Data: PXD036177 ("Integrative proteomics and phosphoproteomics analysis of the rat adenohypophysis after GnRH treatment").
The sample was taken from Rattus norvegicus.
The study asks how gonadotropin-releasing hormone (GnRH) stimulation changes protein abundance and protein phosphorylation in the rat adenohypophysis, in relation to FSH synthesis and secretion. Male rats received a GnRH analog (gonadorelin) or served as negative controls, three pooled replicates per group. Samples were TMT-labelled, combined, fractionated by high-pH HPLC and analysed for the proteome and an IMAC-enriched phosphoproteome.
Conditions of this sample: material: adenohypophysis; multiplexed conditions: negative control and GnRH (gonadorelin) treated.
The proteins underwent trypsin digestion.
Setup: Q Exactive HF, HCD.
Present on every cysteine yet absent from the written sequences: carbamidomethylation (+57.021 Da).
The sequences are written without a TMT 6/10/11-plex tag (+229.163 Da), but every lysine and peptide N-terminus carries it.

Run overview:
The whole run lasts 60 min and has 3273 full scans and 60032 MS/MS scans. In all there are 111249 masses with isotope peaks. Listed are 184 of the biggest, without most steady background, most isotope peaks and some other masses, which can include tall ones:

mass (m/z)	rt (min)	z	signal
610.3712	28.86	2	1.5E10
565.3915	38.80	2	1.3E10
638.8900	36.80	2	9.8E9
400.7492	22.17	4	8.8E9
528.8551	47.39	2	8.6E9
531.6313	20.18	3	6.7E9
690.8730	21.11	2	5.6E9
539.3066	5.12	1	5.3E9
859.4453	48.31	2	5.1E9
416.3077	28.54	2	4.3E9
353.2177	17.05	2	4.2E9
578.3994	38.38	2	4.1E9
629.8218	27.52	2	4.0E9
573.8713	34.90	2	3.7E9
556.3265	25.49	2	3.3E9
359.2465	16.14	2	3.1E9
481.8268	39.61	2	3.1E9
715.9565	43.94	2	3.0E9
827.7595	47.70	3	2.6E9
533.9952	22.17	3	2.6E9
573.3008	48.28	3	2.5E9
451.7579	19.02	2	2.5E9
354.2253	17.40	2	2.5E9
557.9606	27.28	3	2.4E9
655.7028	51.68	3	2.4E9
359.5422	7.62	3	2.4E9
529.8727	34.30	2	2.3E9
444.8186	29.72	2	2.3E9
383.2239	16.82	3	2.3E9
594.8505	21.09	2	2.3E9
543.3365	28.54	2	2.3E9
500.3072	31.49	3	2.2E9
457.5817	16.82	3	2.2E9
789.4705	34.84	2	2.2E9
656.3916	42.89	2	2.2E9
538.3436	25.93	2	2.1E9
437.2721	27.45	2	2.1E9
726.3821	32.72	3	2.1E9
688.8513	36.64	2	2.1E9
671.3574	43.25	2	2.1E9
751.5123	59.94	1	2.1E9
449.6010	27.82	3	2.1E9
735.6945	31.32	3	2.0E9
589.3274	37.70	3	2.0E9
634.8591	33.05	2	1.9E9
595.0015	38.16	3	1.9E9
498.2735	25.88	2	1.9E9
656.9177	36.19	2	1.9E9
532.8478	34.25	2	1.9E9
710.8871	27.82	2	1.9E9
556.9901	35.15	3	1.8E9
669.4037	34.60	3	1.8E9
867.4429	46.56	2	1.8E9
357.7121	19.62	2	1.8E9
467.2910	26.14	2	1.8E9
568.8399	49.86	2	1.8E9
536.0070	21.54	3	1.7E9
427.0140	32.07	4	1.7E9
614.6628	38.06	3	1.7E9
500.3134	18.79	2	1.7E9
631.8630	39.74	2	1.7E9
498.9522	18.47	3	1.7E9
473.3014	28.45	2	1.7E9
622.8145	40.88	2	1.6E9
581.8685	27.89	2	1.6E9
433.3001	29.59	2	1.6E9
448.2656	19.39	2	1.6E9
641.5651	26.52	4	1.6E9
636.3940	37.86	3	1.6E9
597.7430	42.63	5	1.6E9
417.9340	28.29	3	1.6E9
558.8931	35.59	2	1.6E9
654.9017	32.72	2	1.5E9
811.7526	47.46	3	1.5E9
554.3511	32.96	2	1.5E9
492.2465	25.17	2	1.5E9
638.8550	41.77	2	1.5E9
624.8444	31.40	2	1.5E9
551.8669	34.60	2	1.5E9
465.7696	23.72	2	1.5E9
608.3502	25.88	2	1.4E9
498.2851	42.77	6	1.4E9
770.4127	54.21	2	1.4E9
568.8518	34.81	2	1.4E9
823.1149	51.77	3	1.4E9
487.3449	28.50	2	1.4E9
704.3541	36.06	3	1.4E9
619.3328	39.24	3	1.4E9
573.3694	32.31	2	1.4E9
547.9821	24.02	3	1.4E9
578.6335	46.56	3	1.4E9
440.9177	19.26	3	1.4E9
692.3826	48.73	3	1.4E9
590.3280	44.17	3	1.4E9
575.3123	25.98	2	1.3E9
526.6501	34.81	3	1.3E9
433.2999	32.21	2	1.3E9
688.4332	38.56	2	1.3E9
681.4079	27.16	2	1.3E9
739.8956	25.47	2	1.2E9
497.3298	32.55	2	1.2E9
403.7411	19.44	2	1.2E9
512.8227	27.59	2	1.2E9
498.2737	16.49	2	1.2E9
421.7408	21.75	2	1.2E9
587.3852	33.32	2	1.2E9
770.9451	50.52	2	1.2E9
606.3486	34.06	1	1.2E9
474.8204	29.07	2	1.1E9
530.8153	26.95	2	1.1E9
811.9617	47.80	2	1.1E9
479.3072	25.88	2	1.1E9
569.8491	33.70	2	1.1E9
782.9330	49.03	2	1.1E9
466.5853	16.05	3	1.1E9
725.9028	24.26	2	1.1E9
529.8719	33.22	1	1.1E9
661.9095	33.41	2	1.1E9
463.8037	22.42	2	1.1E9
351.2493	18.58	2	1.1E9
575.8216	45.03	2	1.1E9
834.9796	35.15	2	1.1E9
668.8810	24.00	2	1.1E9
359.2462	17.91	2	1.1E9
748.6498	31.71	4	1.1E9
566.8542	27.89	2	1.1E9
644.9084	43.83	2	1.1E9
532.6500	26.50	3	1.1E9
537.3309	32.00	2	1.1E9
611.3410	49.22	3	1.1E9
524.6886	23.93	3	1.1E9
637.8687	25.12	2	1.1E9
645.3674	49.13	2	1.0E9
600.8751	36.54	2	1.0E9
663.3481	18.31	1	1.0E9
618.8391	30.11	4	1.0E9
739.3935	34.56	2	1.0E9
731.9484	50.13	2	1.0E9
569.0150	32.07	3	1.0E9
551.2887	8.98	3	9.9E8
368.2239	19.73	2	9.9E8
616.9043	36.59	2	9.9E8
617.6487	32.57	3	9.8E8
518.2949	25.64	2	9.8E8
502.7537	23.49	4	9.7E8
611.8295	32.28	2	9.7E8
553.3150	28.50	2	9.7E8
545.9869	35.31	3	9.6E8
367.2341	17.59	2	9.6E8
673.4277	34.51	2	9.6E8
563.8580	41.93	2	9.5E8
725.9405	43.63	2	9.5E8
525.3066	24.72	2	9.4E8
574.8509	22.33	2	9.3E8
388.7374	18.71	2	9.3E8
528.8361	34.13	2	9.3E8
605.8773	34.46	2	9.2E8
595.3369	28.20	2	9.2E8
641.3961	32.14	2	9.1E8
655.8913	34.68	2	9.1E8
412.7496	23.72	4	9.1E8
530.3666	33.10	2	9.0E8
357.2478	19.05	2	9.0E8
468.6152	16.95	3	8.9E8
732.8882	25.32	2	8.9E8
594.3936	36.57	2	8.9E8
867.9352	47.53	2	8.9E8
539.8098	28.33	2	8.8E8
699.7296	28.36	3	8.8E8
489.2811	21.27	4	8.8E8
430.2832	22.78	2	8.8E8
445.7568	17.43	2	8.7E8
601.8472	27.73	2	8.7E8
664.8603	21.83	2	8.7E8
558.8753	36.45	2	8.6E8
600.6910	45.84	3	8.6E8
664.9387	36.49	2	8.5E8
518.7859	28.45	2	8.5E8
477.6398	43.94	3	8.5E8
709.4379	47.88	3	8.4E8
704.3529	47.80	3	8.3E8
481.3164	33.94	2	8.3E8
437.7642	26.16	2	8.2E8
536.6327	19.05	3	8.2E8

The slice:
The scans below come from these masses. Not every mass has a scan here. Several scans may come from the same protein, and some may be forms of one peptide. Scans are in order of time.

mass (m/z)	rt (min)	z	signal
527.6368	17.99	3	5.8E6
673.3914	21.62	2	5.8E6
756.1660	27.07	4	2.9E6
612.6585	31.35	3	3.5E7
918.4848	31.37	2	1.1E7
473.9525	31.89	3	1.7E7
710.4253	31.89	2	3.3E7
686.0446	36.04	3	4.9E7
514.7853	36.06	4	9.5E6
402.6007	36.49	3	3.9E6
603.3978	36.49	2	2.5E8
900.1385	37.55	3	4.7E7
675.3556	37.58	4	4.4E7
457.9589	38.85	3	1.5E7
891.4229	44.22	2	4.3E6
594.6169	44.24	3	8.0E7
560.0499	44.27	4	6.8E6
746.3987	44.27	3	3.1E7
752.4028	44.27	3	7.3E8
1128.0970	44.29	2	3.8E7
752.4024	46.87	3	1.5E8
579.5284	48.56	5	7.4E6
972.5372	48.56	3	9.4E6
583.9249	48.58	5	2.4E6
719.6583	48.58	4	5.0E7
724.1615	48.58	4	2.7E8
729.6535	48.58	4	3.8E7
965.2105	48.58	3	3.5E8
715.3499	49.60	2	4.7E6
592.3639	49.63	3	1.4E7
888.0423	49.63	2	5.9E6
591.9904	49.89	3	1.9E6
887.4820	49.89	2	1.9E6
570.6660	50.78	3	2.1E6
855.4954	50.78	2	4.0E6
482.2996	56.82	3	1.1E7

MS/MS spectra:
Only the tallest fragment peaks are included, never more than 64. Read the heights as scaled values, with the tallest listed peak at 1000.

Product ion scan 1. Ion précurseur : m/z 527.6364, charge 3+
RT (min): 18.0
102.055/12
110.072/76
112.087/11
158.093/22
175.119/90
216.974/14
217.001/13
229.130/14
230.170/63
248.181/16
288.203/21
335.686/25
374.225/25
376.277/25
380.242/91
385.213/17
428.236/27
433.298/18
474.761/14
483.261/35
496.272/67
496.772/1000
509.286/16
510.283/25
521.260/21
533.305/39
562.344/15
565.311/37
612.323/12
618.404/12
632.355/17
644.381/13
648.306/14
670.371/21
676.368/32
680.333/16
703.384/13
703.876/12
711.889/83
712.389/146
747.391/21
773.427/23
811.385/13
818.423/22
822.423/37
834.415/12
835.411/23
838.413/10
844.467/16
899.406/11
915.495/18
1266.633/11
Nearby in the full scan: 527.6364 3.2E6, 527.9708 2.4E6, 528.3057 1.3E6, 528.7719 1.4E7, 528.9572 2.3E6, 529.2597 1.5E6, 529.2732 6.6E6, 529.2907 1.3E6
Peak identities:
  376.28 y1
  433.30 y2
  562.34 y3
  822.42 y5
  380.24 b3²⁺
  510.28 b5²⁺
  102.06 imm(E)
  230.17 tag ion
Interpretation: GKDMEEGK 90%

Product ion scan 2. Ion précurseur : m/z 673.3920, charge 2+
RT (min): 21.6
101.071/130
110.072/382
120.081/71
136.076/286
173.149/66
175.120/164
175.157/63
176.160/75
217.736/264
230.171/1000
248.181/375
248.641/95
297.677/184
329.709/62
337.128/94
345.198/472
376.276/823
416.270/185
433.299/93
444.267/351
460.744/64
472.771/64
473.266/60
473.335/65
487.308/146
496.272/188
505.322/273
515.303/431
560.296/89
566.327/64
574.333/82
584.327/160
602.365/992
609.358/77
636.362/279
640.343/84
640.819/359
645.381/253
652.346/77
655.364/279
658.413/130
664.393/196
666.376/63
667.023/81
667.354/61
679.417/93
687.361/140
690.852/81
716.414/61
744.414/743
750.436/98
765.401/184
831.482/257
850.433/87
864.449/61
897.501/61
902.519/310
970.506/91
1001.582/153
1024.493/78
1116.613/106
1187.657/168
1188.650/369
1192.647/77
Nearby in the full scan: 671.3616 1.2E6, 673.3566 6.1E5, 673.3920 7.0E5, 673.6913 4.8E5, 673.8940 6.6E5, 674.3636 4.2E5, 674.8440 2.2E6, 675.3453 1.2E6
Peak identities:
  376.28 y1
  505.32 y2
  602.37 y3
  831.48 y6
  902.52 y7
  1001.58 y8
  345.20 b1
  444.27 b2
  515.30 b3
  744.41 b6
  970.51 b8
  584.33 b4-H2O
  655.36 b5-H2O
  416.27 a2
  487.31 a3
  716.41 a6
  664.39 precursor-H2O²⁺
  230.17 tag ion
Interpretation: DVASAAPEK 99%

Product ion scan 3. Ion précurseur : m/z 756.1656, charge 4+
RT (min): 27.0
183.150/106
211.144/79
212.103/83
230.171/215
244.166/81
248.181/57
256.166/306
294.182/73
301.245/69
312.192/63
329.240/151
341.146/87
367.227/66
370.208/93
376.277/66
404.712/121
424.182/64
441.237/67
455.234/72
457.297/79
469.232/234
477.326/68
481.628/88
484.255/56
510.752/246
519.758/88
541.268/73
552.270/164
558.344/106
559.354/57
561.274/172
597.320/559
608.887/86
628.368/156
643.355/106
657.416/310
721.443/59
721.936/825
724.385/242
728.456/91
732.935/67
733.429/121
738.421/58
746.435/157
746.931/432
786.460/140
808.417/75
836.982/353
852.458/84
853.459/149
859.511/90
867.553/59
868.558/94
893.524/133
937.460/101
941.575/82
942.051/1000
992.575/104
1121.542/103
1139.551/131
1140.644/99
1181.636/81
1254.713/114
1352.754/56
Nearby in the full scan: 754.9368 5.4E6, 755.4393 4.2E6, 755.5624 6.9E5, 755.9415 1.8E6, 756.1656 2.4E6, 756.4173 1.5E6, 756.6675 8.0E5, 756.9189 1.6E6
Peak identities:
  376.28 y1
  477.33 y2
  859.51 y6
  608.89 y7²⁺
  721.94 y9²⁺
  481.63 y9³⁺
  786.46 y10²⁺
  836.98 y11²⁺
  893.52 y12²⁺
  942.05 y13²⁺
  628.37 y13³⁺
  992.58 y14²⁺
  367.23 b1
  597.32 b3
  808.42 b5
  404.71 b5²⁺
  937.46 b6
  469.23 b6²⁺
  519.76 b7²⁺
  1139.55 b8
  510.75 b7-H2O²⁺
  1121.54 b8-H2O
  561.27 b8-H2O²⁺
  183.15 PL-CO internal
  211.14 PL internal
  212.10 PN internal
  294.18 TPL-H2O internal
  312.19 TPL internal
  341.15 EPN internal
  441.24 PLTE internal
  230.17 tag ion
Interpretation: HTEPNETTPLTEPEKGPVETK 99%

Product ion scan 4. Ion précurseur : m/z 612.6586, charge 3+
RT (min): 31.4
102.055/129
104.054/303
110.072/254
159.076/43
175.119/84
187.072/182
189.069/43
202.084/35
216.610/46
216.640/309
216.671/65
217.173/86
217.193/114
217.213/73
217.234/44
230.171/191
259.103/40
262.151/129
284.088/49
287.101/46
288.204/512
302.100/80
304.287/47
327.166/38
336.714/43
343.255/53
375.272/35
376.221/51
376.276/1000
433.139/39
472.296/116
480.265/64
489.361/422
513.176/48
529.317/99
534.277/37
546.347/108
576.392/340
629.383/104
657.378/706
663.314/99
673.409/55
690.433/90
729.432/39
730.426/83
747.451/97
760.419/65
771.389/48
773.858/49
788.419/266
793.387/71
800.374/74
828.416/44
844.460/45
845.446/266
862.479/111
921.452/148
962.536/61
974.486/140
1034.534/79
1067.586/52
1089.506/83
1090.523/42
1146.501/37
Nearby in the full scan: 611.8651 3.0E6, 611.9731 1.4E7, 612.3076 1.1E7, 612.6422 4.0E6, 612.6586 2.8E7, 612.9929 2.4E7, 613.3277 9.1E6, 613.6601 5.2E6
Peak identities:
  376.28 y1
  489.36 y2
  576.39 y3
  690.43 y4
  747.45 y5
  862.48 y6
  343.26 b1
  472.30 b2
  529.32 b3
  657.38 b4
  788.42 b5
  845.45 b6
  974.49 b7
  1089.51 b8
  673.41 y4-NH3
  336.71 y4-H2O²⁺
  730.43 y5-NH3
  844.46 y6-H2O
  771.39 b5-NH3
  828.42 b6-NH3
  629.38 a4
  760.42 a5
  159.08 EG-CO internal
  187.07 EG internal
  189.07 MG internal
  202.08 NS internal
  259.10 GNS internal
  284.09 GED-H2O internal
  287.10 DGN internal
  302.10 GED internal
  433.14 MGED internal
  102.06 imm(E)
  104.05 imm(M)
  230.17 tag ion
Interpretation: LEGQMGEDGNSIK 99%
Probably co-isolated: YSPSEAGLHEMDIR (3+, m/z 611.97): y1 175.12, y2 288.20, b2 480.27, y5 663.31, y6 800.37, b7 921.45, b8 1034.53

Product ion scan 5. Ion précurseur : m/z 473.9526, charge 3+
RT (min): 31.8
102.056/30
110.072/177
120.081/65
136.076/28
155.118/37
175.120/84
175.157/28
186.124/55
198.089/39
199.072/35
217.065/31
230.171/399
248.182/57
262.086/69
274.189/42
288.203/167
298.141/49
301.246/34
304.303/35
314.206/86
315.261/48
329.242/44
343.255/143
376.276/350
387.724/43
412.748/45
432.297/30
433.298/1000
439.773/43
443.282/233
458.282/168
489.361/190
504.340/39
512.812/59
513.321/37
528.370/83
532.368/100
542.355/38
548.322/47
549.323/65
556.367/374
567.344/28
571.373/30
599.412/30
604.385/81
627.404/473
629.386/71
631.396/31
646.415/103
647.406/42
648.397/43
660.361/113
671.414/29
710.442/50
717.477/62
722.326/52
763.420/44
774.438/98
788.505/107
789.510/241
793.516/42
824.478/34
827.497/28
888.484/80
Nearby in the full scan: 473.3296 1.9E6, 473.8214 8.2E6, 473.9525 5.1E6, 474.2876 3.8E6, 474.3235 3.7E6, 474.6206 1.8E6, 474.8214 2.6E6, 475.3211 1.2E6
Peak identities:
  376.28 y1
  433.30 y2
  532.37 y3
  646.42 y4
  329.24 b1
  443.28 b2
  556.37 b3
  627.40 b4
  774.44 b5
  888.48 b6
  629.39 y4-NH3
  710.44 b5-CH4SO
  301.25 a1
  528.37 a3
  599.41 a4
  262.09 M[+15.9949]N internal
  230.17 tag ion
Interpretation: VNLAM[+15.9949]NVGK 99%

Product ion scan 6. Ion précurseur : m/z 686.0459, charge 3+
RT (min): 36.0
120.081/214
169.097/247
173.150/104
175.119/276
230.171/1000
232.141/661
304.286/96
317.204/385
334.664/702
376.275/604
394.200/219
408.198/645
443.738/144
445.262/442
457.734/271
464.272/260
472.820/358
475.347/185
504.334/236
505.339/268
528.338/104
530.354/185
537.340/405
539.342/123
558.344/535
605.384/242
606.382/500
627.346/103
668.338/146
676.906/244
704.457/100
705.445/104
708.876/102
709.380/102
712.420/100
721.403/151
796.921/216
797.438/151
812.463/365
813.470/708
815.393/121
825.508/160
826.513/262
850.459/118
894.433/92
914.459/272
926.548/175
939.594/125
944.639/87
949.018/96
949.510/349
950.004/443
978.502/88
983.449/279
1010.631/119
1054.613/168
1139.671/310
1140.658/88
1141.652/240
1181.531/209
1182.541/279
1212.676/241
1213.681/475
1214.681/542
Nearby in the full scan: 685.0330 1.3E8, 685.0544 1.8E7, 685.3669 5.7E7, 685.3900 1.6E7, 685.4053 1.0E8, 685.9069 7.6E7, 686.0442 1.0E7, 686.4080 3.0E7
Peak identities:
  376.28 y1
  944.64 y4
  472.82 y4²⁺
  537.34 y5²⁺
  796.92 y9²⁺
  317.20 b1
  464.27 b2
  983.45 b6
  528.34 y5-H2O²⁺
  120.08 imm(F)
  230.17 tag ion
Interpretation: SFPCFDEPNKK 98%
Probably co-isolated: SQLPGIIAEGR (2+, m/z 685.41): y1 175.12, y2 232.14, b2 445.26, b3 558.34, b5 712.42, y8 812.46, b6 825.51

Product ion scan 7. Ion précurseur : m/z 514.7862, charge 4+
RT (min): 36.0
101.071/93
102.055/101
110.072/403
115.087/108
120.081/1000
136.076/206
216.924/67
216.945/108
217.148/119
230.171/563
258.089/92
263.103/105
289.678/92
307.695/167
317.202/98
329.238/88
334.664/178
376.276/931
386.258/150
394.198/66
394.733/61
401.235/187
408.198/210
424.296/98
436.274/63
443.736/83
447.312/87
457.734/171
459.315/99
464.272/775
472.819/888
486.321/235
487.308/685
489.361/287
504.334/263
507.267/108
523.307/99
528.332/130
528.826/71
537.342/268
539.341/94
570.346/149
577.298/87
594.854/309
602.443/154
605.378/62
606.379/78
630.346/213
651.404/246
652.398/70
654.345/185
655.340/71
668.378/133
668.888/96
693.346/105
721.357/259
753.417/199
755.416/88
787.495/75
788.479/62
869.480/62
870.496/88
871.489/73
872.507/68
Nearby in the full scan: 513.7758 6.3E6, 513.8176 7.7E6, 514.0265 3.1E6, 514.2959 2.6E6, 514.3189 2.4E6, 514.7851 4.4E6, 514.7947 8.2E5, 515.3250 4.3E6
The same neutral mass as scan 6, in a different charge state and at about the same time. Recurring here: that scan's b1, b2, y1, y4²⁺ and y5²⁺.
Peak identities:
  376.28 y1
  424.30 y3²⁺
  472.82 y4²⁺
  537.34 y5²⁺
  594.85 y6²⁺
  668.38 y7²⁺
  317.20 b1
  464.27 b2
  721.36 b4
  528.33 y5-H2O²⁺
  528.83 y5-NH3²⁺
  436.27 a2
  102.06 imm(E)
  120.08 imm(F)
  230.17 tag ion
Interpretation: SFPCFDEPNKK 99%

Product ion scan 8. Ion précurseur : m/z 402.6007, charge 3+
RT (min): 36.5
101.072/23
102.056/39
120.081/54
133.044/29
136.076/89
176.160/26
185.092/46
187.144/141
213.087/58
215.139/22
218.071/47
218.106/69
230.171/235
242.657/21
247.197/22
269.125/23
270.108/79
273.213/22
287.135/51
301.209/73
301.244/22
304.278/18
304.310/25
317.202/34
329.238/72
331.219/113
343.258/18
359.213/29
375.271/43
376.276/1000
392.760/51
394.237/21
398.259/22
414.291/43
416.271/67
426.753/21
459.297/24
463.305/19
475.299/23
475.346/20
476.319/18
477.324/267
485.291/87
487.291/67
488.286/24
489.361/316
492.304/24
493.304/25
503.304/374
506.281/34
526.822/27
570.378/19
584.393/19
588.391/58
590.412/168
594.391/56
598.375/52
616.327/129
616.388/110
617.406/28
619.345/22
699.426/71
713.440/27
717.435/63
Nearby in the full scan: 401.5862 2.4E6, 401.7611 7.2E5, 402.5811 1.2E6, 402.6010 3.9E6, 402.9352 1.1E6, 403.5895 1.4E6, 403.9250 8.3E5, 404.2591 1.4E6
Peak identities:
  376.28 y1
  489.36 y2
  590.41 y3
  329.24 b1
  416.27 b2
  503.30 b3
  616.39 b4
  717.44 b5
  398.26 b2-H2O
  485.29 b3-H2O
  598.38 b4-H2O
  699.43 b5-H2O
  301.24 a1
  588.39 a4
  187.14 LT-CO internal
  215.14 LT internal
  230.17 tag ion
Interpretation: VSSLTLK 99%

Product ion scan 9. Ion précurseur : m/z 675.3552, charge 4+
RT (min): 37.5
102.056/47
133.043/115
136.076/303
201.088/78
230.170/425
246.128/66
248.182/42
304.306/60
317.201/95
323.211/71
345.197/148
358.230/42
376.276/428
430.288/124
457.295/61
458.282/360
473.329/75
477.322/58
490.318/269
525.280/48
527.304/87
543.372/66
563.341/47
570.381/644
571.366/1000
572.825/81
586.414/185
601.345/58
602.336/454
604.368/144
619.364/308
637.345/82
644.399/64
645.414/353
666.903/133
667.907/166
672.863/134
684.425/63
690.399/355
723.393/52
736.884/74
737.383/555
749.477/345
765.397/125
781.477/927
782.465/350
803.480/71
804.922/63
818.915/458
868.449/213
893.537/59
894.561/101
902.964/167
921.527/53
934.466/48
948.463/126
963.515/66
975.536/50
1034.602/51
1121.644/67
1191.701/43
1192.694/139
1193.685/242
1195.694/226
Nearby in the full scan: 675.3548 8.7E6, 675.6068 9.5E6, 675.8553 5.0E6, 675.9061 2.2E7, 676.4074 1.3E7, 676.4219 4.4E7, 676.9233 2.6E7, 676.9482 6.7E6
Peak identities:
  376.28 y1
  490.32 y2
  619.36 y3
  690.40 y4
  803.48 y5
  963.52 y6
  458.28 b4²⁺
  572.83 b6²⁺
  637.35 b7²⁺
  672.86 b8²⁺
  737.38 b9²⁺
  818.92 b10²⁺
  868.45 b11²⁺
  948.46 b12²⁺
  601.35 y3-H2O
  602.34 y3-NH3
  102.06 imm(E)
  133.04 imm(C(cam))
  136.08 imm(Y)
  230.17 tag ion
Interpretation: NVDKNDEAEYVCIAENK 99%

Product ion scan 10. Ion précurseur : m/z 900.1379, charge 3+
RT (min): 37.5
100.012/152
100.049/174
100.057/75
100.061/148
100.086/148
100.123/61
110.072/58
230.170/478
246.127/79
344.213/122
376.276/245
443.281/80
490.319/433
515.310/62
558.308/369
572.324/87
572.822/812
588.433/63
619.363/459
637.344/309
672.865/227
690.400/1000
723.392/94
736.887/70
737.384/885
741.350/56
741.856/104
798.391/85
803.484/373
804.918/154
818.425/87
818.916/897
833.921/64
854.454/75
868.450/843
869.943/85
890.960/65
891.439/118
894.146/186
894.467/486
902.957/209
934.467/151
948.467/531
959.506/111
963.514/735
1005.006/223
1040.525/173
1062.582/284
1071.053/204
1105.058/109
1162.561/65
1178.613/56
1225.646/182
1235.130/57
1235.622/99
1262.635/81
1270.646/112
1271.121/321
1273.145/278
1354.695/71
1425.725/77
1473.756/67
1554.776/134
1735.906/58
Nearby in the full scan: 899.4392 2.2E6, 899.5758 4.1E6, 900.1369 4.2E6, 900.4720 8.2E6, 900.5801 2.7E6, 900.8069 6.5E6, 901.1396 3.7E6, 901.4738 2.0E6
The same neutral mass as scan 9, in a different charge state and at about the same time. The peaks in common include that scan's b11²⁺, b12²⁺, y1, y2, y3, y4, y5 and y6.
Peak identities:
  376.28 y1
  490.32 y2
  619.36 y3
  690.40 y4
  803.48 y5
  963.51 y6
  1062.58 y7
  1225.65 y8
  1354.70 y9
  1425.73 y10
  1554.78 y11
  1071.05 y14²⁺
  344.21 b1
  443.28 b2
  558.31 b3
  515.31 b5²⁺
  572.82 b6²⁺
  637.34 b7²⁺
  672.87 b8²⁺
  1473.76 b9
  737.38 b9²⁺
  818.92 b10²⁺
  1735.91 b11
  868.45 b11²⁺
  948.47 b12²⁺
  1005.01 b13²⁺
  1040.53 b14²⁺
  894.47 precursor-NH3³⁺
  230.17 tag ion
Interpretation: NVDKNDEAEYVCIAENK 99%

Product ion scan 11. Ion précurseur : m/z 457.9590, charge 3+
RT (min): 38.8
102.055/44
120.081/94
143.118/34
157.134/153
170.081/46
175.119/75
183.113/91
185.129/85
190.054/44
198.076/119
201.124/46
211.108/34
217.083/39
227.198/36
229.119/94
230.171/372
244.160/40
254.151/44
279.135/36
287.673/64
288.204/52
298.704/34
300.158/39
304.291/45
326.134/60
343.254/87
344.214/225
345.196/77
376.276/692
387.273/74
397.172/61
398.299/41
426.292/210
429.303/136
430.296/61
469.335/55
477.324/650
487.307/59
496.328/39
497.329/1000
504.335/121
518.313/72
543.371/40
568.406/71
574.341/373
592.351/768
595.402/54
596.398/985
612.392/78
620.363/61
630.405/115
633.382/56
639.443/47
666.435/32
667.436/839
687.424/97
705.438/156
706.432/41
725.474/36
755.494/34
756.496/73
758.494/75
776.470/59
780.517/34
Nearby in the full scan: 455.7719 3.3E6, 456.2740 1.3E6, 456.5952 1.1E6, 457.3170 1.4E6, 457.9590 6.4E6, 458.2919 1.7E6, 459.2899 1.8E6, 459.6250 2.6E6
Peak identities:
  376.28 y1
  477.32 y2
  592.35 y3
  705.44 y4
  776.47 y5
  426.29 b2
  497.33 b3
  596.40 b4
  667.44 b5
  780.52 b6
  574.34 y3-H2O
  287.67 y3-H2O²⁺
  687.42 y4-H2O
  344.21 y4-H2O²⁺
  398.30 a2
  469.34 a3
  568.41 a4
  639.44 a5
  157.13 AL-CO internal
  185.13 AL internal
  201.12 LD-CO internal
  217.08 DT internal
  229.12 LD internal
  300.16 ALD internal
  230.17 tag ion
Interpretation: PVAVALDTK 99%

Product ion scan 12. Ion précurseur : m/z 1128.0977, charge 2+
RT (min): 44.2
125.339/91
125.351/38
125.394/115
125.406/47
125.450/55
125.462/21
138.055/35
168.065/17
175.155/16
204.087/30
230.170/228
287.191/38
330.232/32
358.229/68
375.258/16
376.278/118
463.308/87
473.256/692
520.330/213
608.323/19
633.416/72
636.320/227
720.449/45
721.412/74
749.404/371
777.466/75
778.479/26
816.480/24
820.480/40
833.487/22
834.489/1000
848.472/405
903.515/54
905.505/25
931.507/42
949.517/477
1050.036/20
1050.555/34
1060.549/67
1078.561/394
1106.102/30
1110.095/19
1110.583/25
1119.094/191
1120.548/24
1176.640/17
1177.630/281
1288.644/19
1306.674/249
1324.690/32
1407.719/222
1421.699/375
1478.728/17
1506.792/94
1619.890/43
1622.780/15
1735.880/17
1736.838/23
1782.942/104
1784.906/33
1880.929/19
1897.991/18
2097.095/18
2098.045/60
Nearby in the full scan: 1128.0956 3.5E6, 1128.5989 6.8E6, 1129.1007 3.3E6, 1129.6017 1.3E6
Peak identities:
  376.28 y1
  463.31 y2
  520.33 y3
  633.42 y4
  720.45 y5
  777.47 y6
  834.49 y7
  1407.72 y12
  1506.79 y13
  1619.89 y14
  1782.94 y15
  287.19 b1
  358.23 b2
  473.26 b3
  636.32 b4
  749.40 b5
  848.47 b6
  949.52 b7
  1078.56 b8
  1177.63 b9
  1306.67 b10
  1421.70 b11
  1478.73 b12
  1622.78 b14
  1735.88 b15
  816.48 y7-H2O
  1880.93 y16-NH3
  931.51 b7-H2O
  1060.55 b8-H2O
  330.23 a2
  608.32 a4
  721.41 a5
  820.48 a6
  1119.09 precursor-H2O²⁺
  230.17 tag ion
Interpretation: GADYLVTEVEN[+0.9840]GGSLGSK 99%

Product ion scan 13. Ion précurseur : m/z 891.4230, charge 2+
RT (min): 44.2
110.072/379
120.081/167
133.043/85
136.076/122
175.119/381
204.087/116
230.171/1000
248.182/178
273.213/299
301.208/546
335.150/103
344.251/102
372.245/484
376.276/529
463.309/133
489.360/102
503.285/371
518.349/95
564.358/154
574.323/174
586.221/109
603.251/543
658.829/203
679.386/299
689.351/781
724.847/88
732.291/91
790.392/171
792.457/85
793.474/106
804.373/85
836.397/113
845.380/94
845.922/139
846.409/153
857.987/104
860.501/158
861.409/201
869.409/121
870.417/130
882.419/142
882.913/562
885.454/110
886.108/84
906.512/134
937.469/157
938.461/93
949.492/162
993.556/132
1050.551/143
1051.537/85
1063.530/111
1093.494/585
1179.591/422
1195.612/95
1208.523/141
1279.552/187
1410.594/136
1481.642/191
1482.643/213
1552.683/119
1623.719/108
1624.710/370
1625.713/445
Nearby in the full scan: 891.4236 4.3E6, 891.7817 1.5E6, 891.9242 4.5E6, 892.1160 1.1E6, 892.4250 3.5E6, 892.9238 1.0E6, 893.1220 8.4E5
Peak identities:
  175.12 y1
  335.15 y2
  603.25 y4
  732.29 y5
  845.38 y6
  1093.49 y8
  1208.52 y9
  1279.55 y10
  1410.59 y11
  1481.64 y12
  301.21 b1
  372.25 b2
  503.29 b3
  574.32 b4
  689.35 b5
  790.39 b6
  937.47 b7
  1050.55 b8
  1179.59 b9
  658.83 b10²⁺
  804.37 b12²⁺
  586.22 y4-NH3
  273.21 a1
  344.25 a2
  882.42 precursor-H2O²⁺
  882.91 precursor-NH3²⁺
  110.07 imm(H)
  120.08 imm(F)
  133.04 imm(C(cam))
  230.17 tag ion
  1482.64 y12+i
Interpretation: AAMADTFLEHMCR 99%

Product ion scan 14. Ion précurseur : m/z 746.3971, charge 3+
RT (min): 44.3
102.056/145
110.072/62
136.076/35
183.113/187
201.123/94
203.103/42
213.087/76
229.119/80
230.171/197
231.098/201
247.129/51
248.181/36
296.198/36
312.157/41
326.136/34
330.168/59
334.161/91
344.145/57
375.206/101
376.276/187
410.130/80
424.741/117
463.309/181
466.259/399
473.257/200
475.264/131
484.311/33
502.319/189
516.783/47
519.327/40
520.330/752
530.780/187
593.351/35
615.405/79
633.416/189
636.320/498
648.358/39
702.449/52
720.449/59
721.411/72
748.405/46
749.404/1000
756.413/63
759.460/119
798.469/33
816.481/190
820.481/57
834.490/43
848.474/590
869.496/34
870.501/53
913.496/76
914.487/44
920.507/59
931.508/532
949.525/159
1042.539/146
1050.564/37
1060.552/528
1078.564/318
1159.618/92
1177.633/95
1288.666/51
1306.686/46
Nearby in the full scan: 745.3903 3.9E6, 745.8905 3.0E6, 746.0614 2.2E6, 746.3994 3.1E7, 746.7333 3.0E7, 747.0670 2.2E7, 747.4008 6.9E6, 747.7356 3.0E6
Compared with scan 12, this peptide measures about 18.01 Da lighter. Shared peaks include scan 12's b9, b10, y1, y2, y3, y4, y5 and y7.
Peak identities:
  376.28 y1
  463.31 y2
  520.33 y3
  633.42 y4
  720.45 y5
  834.49 y7
  931.51 y8
  466.26 y8²⁺
  1060.55 y9
  530.78 y9²⁺
  1159.62 y10
  1288.67 y11
  473.26 b3
  636.32 b4
  749.40 b5
  848.47 b6
  949.53 b7
  1078.56 b8
  1177.63 b9
  1306.69 b10
  502.32 y3-H2O
  615.41 y4-H2O
  759.46 y6-H2O
  816.48 y7-H2O
  913.50 y8-H2O
  914.49 y8-NH3
  1042.54 y9-H2O
  721.41 a5
  820.48 a6
  1050.56 a8
  183.11 VT-H2O internal
  201.12 VT internal
  203.10 TE-CO internal
  213.09 TE-H2O internal
  229.12 EV internal
  231.10 TE internal
  312.16 VTE-H2O internal
  326.14 VEN[-17.0265] internal
  330.17 VTE internal
  102.06 imm(E)
  136.08 imm(Y)
  230.17 tag ion
Interpretation: GADYLVTEVEN[-17.0265]GGSLGSK 90%

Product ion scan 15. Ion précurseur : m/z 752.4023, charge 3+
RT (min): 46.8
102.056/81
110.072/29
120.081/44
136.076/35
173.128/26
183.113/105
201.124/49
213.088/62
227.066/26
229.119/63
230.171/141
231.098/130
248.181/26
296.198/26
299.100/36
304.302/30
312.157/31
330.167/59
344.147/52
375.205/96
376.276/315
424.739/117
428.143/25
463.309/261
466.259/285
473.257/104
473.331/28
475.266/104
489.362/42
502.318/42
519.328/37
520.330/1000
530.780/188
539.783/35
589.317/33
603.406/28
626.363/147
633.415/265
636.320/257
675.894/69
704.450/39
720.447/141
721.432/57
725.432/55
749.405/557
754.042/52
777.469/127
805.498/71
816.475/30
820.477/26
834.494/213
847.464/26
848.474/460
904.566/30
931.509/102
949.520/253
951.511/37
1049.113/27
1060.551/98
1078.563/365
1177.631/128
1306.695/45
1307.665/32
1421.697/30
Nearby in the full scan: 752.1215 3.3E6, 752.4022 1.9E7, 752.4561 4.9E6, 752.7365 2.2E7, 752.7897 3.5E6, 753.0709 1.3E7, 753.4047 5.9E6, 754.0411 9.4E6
Peak identities:
  376.28 y1
  463.31 y2
  520.33 y3
  633.42 y4
  720.45 y5
  777.47 y6
  834.49 y7
  473.26 b3
  636.32 b4
  749.41 b5
  848.47 b6
  949.52 b7
  1078.56 b8
  1177.63 b9
  502.32 y3-H2O
  816.48 y7-H2O
  466.26 y8-NH3²⁺
  530.78 y9-NH3²⁺
  931.51 b7-H2O
  1060.55 b8-H2O
  820.48 a6
  173.13 VT-CO internal
  183.11 VT-H2O internal
  201.12 VT internal
  213.09 TE-H2O internal
  229.12 EV internal
  231.10 TE internal
  312.16 VTE-H2O internal
  330.17 VTE internal
  102.06 imm(E)
  136.08 imm(Y)
  230.17 tag ion
Interpretation: GADYLVTEVENGGSLGSK as its M+1 isotope 80% or none of these 20%

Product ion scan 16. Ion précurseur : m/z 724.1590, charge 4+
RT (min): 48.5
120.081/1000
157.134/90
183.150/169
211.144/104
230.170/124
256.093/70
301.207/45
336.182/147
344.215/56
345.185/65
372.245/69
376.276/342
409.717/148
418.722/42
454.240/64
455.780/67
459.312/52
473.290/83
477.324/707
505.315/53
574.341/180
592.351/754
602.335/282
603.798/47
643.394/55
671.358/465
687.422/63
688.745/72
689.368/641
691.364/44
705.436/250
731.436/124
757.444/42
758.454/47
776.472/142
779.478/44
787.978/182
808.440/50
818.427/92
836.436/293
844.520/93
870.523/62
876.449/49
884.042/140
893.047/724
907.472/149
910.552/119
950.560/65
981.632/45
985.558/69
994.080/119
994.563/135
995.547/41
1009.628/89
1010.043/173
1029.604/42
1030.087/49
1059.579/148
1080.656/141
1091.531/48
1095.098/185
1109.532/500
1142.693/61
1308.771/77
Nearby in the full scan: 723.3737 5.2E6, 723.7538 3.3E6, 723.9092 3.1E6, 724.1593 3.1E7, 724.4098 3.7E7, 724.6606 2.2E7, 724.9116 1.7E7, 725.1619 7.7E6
Relative to scan 11, this peptide measures about 1521.75 Da heavier. Recurring here: scan 11's y1, y2, y3, y4 and y5.
Peak identities:
  376.28 y1
  477.32 y2
  592.35 y3
  705.44 y4
  776.47 y5
  1142.69 y9
  731.44 y11²⁺
  787.98 y12²⁺
  844.52 y13²⁺
  893.05 y14²⁺
  950.56 y15²⁺
  994.08 y16²⁺
  1029.60 y17²⁺
  301.21 b1
  372.25 b2
  473.29 b3
  602.34 b4
  689.37 b5
  836.44 b6
  907.47 b7
  1109.53 b9
  1010.04 b17²⁺
  1059.58 b18²⁺
  1095.10 b19²⁺
  459.31 y2-H2O
  574.34 y3-H2O
  687.42 y4-H2O
  344.22 y4-H2O²⁺
  884.04 y14-H2O²⁺
  985.56 y16-NH3²⁺
  671.36 b5-H2O
  818.43 b6-H2O
  1091.53 b9-H2O
  808.44 a6
  183.15 PI-CO internal
  211.14 PI internal
  643.39 PILYR internal
  120.08 imm(F)
  230.17 tag ion
Interpretation: AATESFASDPILYRPVAVALDTK 99%

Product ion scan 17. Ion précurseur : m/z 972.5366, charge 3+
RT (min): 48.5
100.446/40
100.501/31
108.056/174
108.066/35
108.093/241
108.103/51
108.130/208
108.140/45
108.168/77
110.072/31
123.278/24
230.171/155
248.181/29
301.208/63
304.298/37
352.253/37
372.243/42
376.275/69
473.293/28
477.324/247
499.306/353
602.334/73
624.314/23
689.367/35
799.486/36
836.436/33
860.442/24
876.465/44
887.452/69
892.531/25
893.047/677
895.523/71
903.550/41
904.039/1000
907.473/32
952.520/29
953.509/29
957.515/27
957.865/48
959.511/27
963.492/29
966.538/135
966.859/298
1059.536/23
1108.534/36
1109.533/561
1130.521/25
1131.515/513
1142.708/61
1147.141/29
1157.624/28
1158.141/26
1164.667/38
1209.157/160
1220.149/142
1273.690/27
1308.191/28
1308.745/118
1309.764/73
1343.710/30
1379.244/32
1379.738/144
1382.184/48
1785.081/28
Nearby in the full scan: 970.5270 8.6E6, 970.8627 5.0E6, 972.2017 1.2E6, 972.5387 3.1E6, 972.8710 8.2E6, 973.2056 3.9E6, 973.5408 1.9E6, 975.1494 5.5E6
Compared with scan 16, the neutral mass is about 21.98 Da heavier. The peaks in common include that scan's b4, b5, b6, b7, y1, y2, y9 and y14²⁺. Shifted by that mass: scan 16's b9 to 1131.52.
Peak identities:
  376.28 y1
  477.32 y2
  1142.71 y9
  1785.08 y14
  893.05 y14²⁺
  1157.62 y19²⁺
  1308.19 y22²⁺
  301.21 b1
  372.24 b2
  473.29 b3
  602.33 b4
  689.37 b5
  836.44 b6
  907.47 b7
  1131.52 b9
  887.45 b14²⁺
  1220.15 b21²⁺
  966.54 precursor-H2O³⁺
  966.86 precursor-NH3³⁺
  230.17 tag ion
Interpretation: AATESFASDPILYRPVAVALDTK with a sodium ion in place of a proton (+21.982 Da); the site is not settled 90%

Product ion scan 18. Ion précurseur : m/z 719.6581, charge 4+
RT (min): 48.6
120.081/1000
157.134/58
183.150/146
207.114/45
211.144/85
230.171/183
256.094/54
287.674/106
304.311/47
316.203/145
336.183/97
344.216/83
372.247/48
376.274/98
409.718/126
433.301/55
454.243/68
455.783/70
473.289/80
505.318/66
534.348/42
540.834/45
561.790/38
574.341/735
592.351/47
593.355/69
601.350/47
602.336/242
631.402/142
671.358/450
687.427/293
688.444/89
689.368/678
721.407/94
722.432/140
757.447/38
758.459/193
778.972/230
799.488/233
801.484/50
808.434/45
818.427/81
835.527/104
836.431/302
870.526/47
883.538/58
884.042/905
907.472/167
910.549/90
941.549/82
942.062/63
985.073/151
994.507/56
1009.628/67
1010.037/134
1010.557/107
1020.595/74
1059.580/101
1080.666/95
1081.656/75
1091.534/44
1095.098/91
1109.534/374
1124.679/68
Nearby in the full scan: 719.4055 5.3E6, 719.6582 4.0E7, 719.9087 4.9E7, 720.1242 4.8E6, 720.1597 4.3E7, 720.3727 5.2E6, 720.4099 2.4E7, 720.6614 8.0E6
Against scan 16, this peptide measures about 18.00 Da lighter. The peaks in common include that scan's b5, b6, b7, b9, b17²⁺, b18²⁺, b19²⁺ and y1. Shifted by that mass, divided by the ion's charge: that scan's y3 to 574.34, y4 to 687.43, y5 to 758.46, y9 to 1124.68, y11²⁺ to 722.43.
Peak identities:
  376.27 y1
  574.34 y3
  287.67 y3²⁺
  687.43 y4
  344.22 y4²⁺
  758.46 y5
  1124.68 y9
  722.43 y11²⁺
  778.97 y12²⁺
  884.04 y14²⁺
  941.55 y15²⁺
  985.07 y16²⁺
  1020.60 y17²⁺
  372.25 b2
  473.29 b3
  602.34 b4
  689.37 b5
  836.43 b6
  907.47 b7
  994.51 b8
  1109.53 b9
  1010.04 b17²⁺
  1059.58 b18²⁺
  1095.10 b19²⁺
  910.55 y7-H2O
  455.78 y7-H2O²⁺
  1009.63 y8-H2O
  505.32 y8-H2O²⁺
  671.36 b5-H2O
  818.43 b6-H2O
  1091.53 b9-H2O
  183.15 PI-CO internal
  211.14 PI internal
  120.08 imm(F)
  230.17 tag ion
Interpretation: AATESFASDPILYRPVAVALDT[-18.0106]K 60% or AATESFASDPILYRPVAVALD[-18.0106]TK 30%
Same sequence; the site is what is uncertain.

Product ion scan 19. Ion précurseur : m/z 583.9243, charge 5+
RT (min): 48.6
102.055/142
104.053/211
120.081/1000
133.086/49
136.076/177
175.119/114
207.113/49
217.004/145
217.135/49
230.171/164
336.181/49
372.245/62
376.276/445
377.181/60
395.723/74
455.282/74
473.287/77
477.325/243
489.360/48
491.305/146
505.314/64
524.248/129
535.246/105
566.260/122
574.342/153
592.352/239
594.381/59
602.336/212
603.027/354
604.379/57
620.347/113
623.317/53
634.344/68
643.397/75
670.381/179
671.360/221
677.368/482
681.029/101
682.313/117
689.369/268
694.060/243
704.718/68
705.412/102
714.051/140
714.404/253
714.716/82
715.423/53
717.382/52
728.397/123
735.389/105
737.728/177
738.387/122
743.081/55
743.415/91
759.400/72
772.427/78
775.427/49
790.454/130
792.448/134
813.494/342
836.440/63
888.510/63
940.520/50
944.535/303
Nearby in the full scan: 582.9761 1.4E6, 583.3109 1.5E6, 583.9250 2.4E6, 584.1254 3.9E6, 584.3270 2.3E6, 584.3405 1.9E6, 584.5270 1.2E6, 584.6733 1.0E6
Peak identities:
  376.28 y1
  477.33 y2
  592.35 y3
  670.38 y16³⁺
  694.06 y17³⁺
  743.08 y18³⁺
  372.25 b2
  602.34 b4
  689.37 b5
  836.44 b6
  574.34 y3-H2O
  455.28 b3-H2O
  671.36 b5-H2O
  643.40 PILYR internal
  102.06 imm(E)
  120.08 imm(F)
  136.08 imm(Y)
  230.17 tag ion
  743.42 y18³⁺+i
Interpretation: AATESFASDPILYRPVAVALDTK with a sodium ion in place of a proton (+21.982 Da) (unlocalised) 40% or none of these 60%

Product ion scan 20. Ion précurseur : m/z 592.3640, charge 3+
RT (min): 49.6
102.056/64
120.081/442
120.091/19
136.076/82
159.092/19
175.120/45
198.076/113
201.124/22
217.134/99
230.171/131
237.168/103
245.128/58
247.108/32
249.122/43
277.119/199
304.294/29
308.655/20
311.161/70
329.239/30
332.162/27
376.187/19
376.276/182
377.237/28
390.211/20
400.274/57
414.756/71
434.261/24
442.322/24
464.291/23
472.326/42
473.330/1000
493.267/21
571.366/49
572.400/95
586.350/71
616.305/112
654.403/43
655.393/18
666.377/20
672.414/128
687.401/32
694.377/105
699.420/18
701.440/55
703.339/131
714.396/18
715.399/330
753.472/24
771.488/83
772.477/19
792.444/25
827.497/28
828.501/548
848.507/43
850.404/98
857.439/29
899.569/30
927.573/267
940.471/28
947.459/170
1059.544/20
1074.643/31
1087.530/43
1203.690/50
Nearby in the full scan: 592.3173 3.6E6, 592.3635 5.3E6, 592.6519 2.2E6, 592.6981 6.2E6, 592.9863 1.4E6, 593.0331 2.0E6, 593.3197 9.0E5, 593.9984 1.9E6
Peak identities:
  376.28 y1
  473.33 y2
  237.17 y2²⁺
  572.40 y3
  701.44 y4
  848.51 y5
  329.24 b1
  442.32 b2
  571.37 b3
  672.41 b4
  771.49 b5
  828.50 b6
  927.57 b7
  1074.64 b8
  1203.69 b9
  654.40 b4-H2O
  753.47 b5-H2O
  201.12 TV internal
  249.12 FE-CO internal
  277.12 FE internal
  376.19 VFE internal
  102.06 imm(E)
  120.08 imm(F)
  230.17 tag ion
Interpretation: VLETVGVFEVPK 99%
Probably co-isolated: GIWELPFSPENTR (3+, m/z 592.32): y1 175.12, y3 390.21, b2 400.27, y5 616.31, y6 703.34, b4 715.40, y7 850.40, y8 947.46

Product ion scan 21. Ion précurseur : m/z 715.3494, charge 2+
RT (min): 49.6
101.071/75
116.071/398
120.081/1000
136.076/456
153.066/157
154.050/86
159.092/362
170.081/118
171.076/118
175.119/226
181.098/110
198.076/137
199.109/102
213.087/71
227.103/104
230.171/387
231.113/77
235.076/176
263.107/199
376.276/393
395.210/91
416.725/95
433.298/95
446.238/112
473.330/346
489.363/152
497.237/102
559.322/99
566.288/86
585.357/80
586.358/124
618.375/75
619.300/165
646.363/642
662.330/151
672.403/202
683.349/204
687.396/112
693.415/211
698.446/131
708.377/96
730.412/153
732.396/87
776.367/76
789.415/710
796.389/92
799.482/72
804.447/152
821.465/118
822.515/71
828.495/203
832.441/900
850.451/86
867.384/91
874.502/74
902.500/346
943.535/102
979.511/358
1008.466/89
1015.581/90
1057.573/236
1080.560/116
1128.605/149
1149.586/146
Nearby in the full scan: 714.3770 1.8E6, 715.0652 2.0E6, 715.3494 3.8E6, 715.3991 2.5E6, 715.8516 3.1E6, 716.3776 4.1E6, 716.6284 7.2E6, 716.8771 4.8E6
Peak identities:
  116.07 y1
  263.11 y2
  646.36 b4
  832.44 b5
  979.51 b6
  1080.56 b7
  199.11 y2-CH4SO
  1149.59 b8-H2O
  804.45 a5
  683.35 precursor-CH4SO²⁺
  120.08 imm(F)
  159.09 imm(W)
  230.17 tag ion
Interpretation: SISEWFTSM[+15.9949]P 99%

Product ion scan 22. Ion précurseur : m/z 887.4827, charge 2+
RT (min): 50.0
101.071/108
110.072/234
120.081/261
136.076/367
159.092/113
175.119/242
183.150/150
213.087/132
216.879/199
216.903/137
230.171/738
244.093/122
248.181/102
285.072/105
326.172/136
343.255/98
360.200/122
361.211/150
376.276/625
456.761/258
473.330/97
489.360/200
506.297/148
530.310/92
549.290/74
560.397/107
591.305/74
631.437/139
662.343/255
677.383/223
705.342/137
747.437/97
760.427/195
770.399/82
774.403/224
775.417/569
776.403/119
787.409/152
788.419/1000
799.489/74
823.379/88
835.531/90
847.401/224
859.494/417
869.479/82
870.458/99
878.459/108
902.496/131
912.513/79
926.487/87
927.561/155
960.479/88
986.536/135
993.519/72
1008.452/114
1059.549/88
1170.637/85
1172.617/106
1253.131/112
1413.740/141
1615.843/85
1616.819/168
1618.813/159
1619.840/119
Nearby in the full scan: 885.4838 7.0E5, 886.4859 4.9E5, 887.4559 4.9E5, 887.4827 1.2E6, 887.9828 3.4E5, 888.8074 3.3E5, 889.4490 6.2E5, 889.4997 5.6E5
Peak identities:
  175.12 y1
  360.20 y3
  927.56 y8
  1170.64 y10
  1413.74 y12
  361.21 b1
  847.40 b5
  960.48 b6
  1059.55 b7
  1172.62 b8
  878.46 precursor-H2O²⁺
  101.07 imm(Q)
  159.09 imm(W)
  230.17 tag ion
Interpretation: MGWQDIVLLEQGR 90%

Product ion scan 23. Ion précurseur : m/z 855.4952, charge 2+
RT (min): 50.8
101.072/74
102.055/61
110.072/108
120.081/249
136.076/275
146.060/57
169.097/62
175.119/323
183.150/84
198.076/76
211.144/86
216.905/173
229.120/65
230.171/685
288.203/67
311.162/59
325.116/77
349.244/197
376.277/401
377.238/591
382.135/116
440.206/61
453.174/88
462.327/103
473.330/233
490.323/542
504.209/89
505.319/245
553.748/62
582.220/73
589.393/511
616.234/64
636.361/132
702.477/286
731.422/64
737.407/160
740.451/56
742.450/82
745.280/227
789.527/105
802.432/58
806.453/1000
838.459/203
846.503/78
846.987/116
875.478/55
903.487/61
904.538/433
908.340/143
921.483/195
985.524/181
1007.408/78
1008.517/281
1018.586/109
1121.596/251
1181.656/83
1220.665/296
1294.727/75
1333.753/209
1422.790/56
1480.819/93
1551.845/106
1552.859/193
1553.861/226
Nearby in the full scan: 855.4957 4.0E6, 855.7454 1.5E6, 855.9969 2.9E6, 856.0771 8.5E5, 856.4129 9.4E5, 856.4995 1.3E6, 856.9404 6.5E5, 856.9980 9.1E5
Peak identities:
  175.12 y1
  288.20 y2
  806.45 y6
  921.48 y7
  1008.52 y8
  1121.60 y9
  1220.67 y10
  1333.75 y11
  377.24 b1
  490.32 b2
  589.39 b3
  702.48 b4
  904.54 b6
  1018.59 b7
  1294.73 b9
  1422.79 b10
  349.24 a1
  462.33 a2
  846.99 precursor-NH3²⁺
  101.07 imm(Q)
  120.08 imm(F)
  136.08 imm(Y)
  230.17 tag ion
Interpretation: FIVLSN[+0.9840]NYLQIR 99%

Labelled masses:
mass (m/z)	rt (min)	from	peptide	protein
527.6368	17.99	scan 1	GKDMEEGK	Ncam1
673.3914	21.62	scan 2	DVASAAPEK	Poldip2
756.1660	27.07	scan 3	HTEPNETTPLTEPEKGPVETK	Ncam1
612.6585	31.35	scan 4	LEGQMGEDGNSIK	Ncam1
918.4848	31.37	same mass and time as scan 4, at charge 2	LEGQMGEDGNSIK	Ncam1
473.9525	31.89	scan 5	VNLAM[+15.9949]NVGK	Pkm
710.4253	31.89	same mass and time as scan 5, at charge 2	VNLAM[+15.9949]NVGK	Pkm
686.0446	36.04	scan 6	SFPCFDEPNKK	Enpep
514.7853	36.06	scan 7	SFPCFDEPNKK	Enpep
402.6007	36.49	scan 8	VSSLTLK	Ncam1
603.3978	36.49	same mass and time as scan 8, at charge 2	VSSLTLK	Ncam1
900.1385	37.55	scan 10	NVDKNDEAEYVCIAENK	Ncam1
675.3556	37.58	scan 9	NVDKNDEAEYVCIAENK	Ncam1
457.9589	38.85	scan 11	PVAVALDTK	Pkm
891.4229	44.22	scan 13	AAMADTFLEHMCR	Pkm
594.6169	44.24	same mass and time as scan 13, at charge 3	AAMADTFLEHMCR	Pkm
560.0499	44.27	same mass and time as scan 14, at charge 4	GADYLVTEVEN[-17.0265]GGSLGSK	Pkm
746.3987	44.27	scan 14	GADYLVTEVEN[-17.0265]GGSLGSK	Pkm
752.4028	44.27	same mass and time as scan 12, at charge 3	GADYLVTEVEN[+0.9840]GGSLGSK	Pkm
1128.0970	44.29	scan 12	GADYLVTEVEN[+0.9840]GGSLGSK	Pkm
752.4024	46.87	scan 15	GADYLVTEVENGGSLGSK as its M+1 isotope (uncertain)	Pkm, if the peptide is right
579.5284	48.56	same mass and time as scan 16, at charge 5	AATESFASDPILYRPVAVALDTK	Pkm
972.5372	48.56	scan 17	AATESFASDPILYRPVAVALDTK with a sodium ion in place of a proton (+21.982 Da); the site is not settled	Pkm
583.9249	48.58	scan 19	AATESFASDPILYRPVAVALDTK and a sodium ion in place of a proton (+21.982 Da), position not fixed by the fragments (only a guess)	Pkm, if the peptide is right
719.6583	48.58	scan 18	AATESFASDPILYRPVAVALDT[-18.0106]K (site uncertain)	Pkm
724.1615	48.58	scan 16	AATESFASDPILYRPVAVALDTK	Pkm
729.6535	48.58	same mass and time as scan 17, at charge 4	AATESFASDPILYRPVAVALDTK + a sodium ion in place of a proton (+21.982 Da) (site open)	Pkm
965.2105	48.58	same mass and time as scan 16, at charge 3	AATESFASDPILYRPVAVALDTK	Pkm
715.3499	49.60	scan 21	SISEWFTSM[+15.9949]P	Enpep
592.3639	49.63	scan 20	VLETVGVFEVPK	Poldip2
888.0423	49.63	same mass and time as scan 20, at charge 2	VLETVGVFEVPK	Poldip2
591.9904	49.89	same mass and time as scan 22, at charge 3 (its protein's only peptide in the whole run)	MGWQDIVLLEQGR	Pdpr (rests on one peptide)
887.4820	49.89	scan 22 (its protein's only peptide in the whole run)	MGWQDIVLLEQGR	Pdpr (rests on one peptide)
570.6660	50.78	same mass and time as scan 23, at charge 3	FIVLSN[+0.9840]NYLQIR	Ncam1
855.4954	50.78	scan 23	FIVLSN[+0.9840]NYLQIR	Ncam1
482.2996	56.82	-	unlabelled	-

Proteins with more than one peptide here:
- Scans 1, 3, 4, 8, 9, 10 and 23: 6 peptides of Neural cell adhesion molecule 1 (Ncam1, P13596). These scans cover residues 166-177, 277-293, 378-384, 617-629, 769-776 and 806-826 of its 858 residues.
- Scans 2 and 20: 2 peptides of DNA polymerase delta interacting protein 2 (Poldip2, A0A8I6A984). These scans cover residues 90-101 and 135-143 of its 397 residues.
- Scans 5, 11, 12, 13, 14, 16, 17 and 18: 5 peptides of Pyruvate kinase PKM (Pkm, P11980). These scans cover residues 20-32, 93-115, 189-206 and 490-498 of its 531 residues. Scans 15 and 19 may belong here too.
- Scans 6, 7 and 21: 2 peptides of Glutamyl aminopeptidase (Enpep, P50123). These scans cover residues 222-232 and 936-945 of its 945 residues.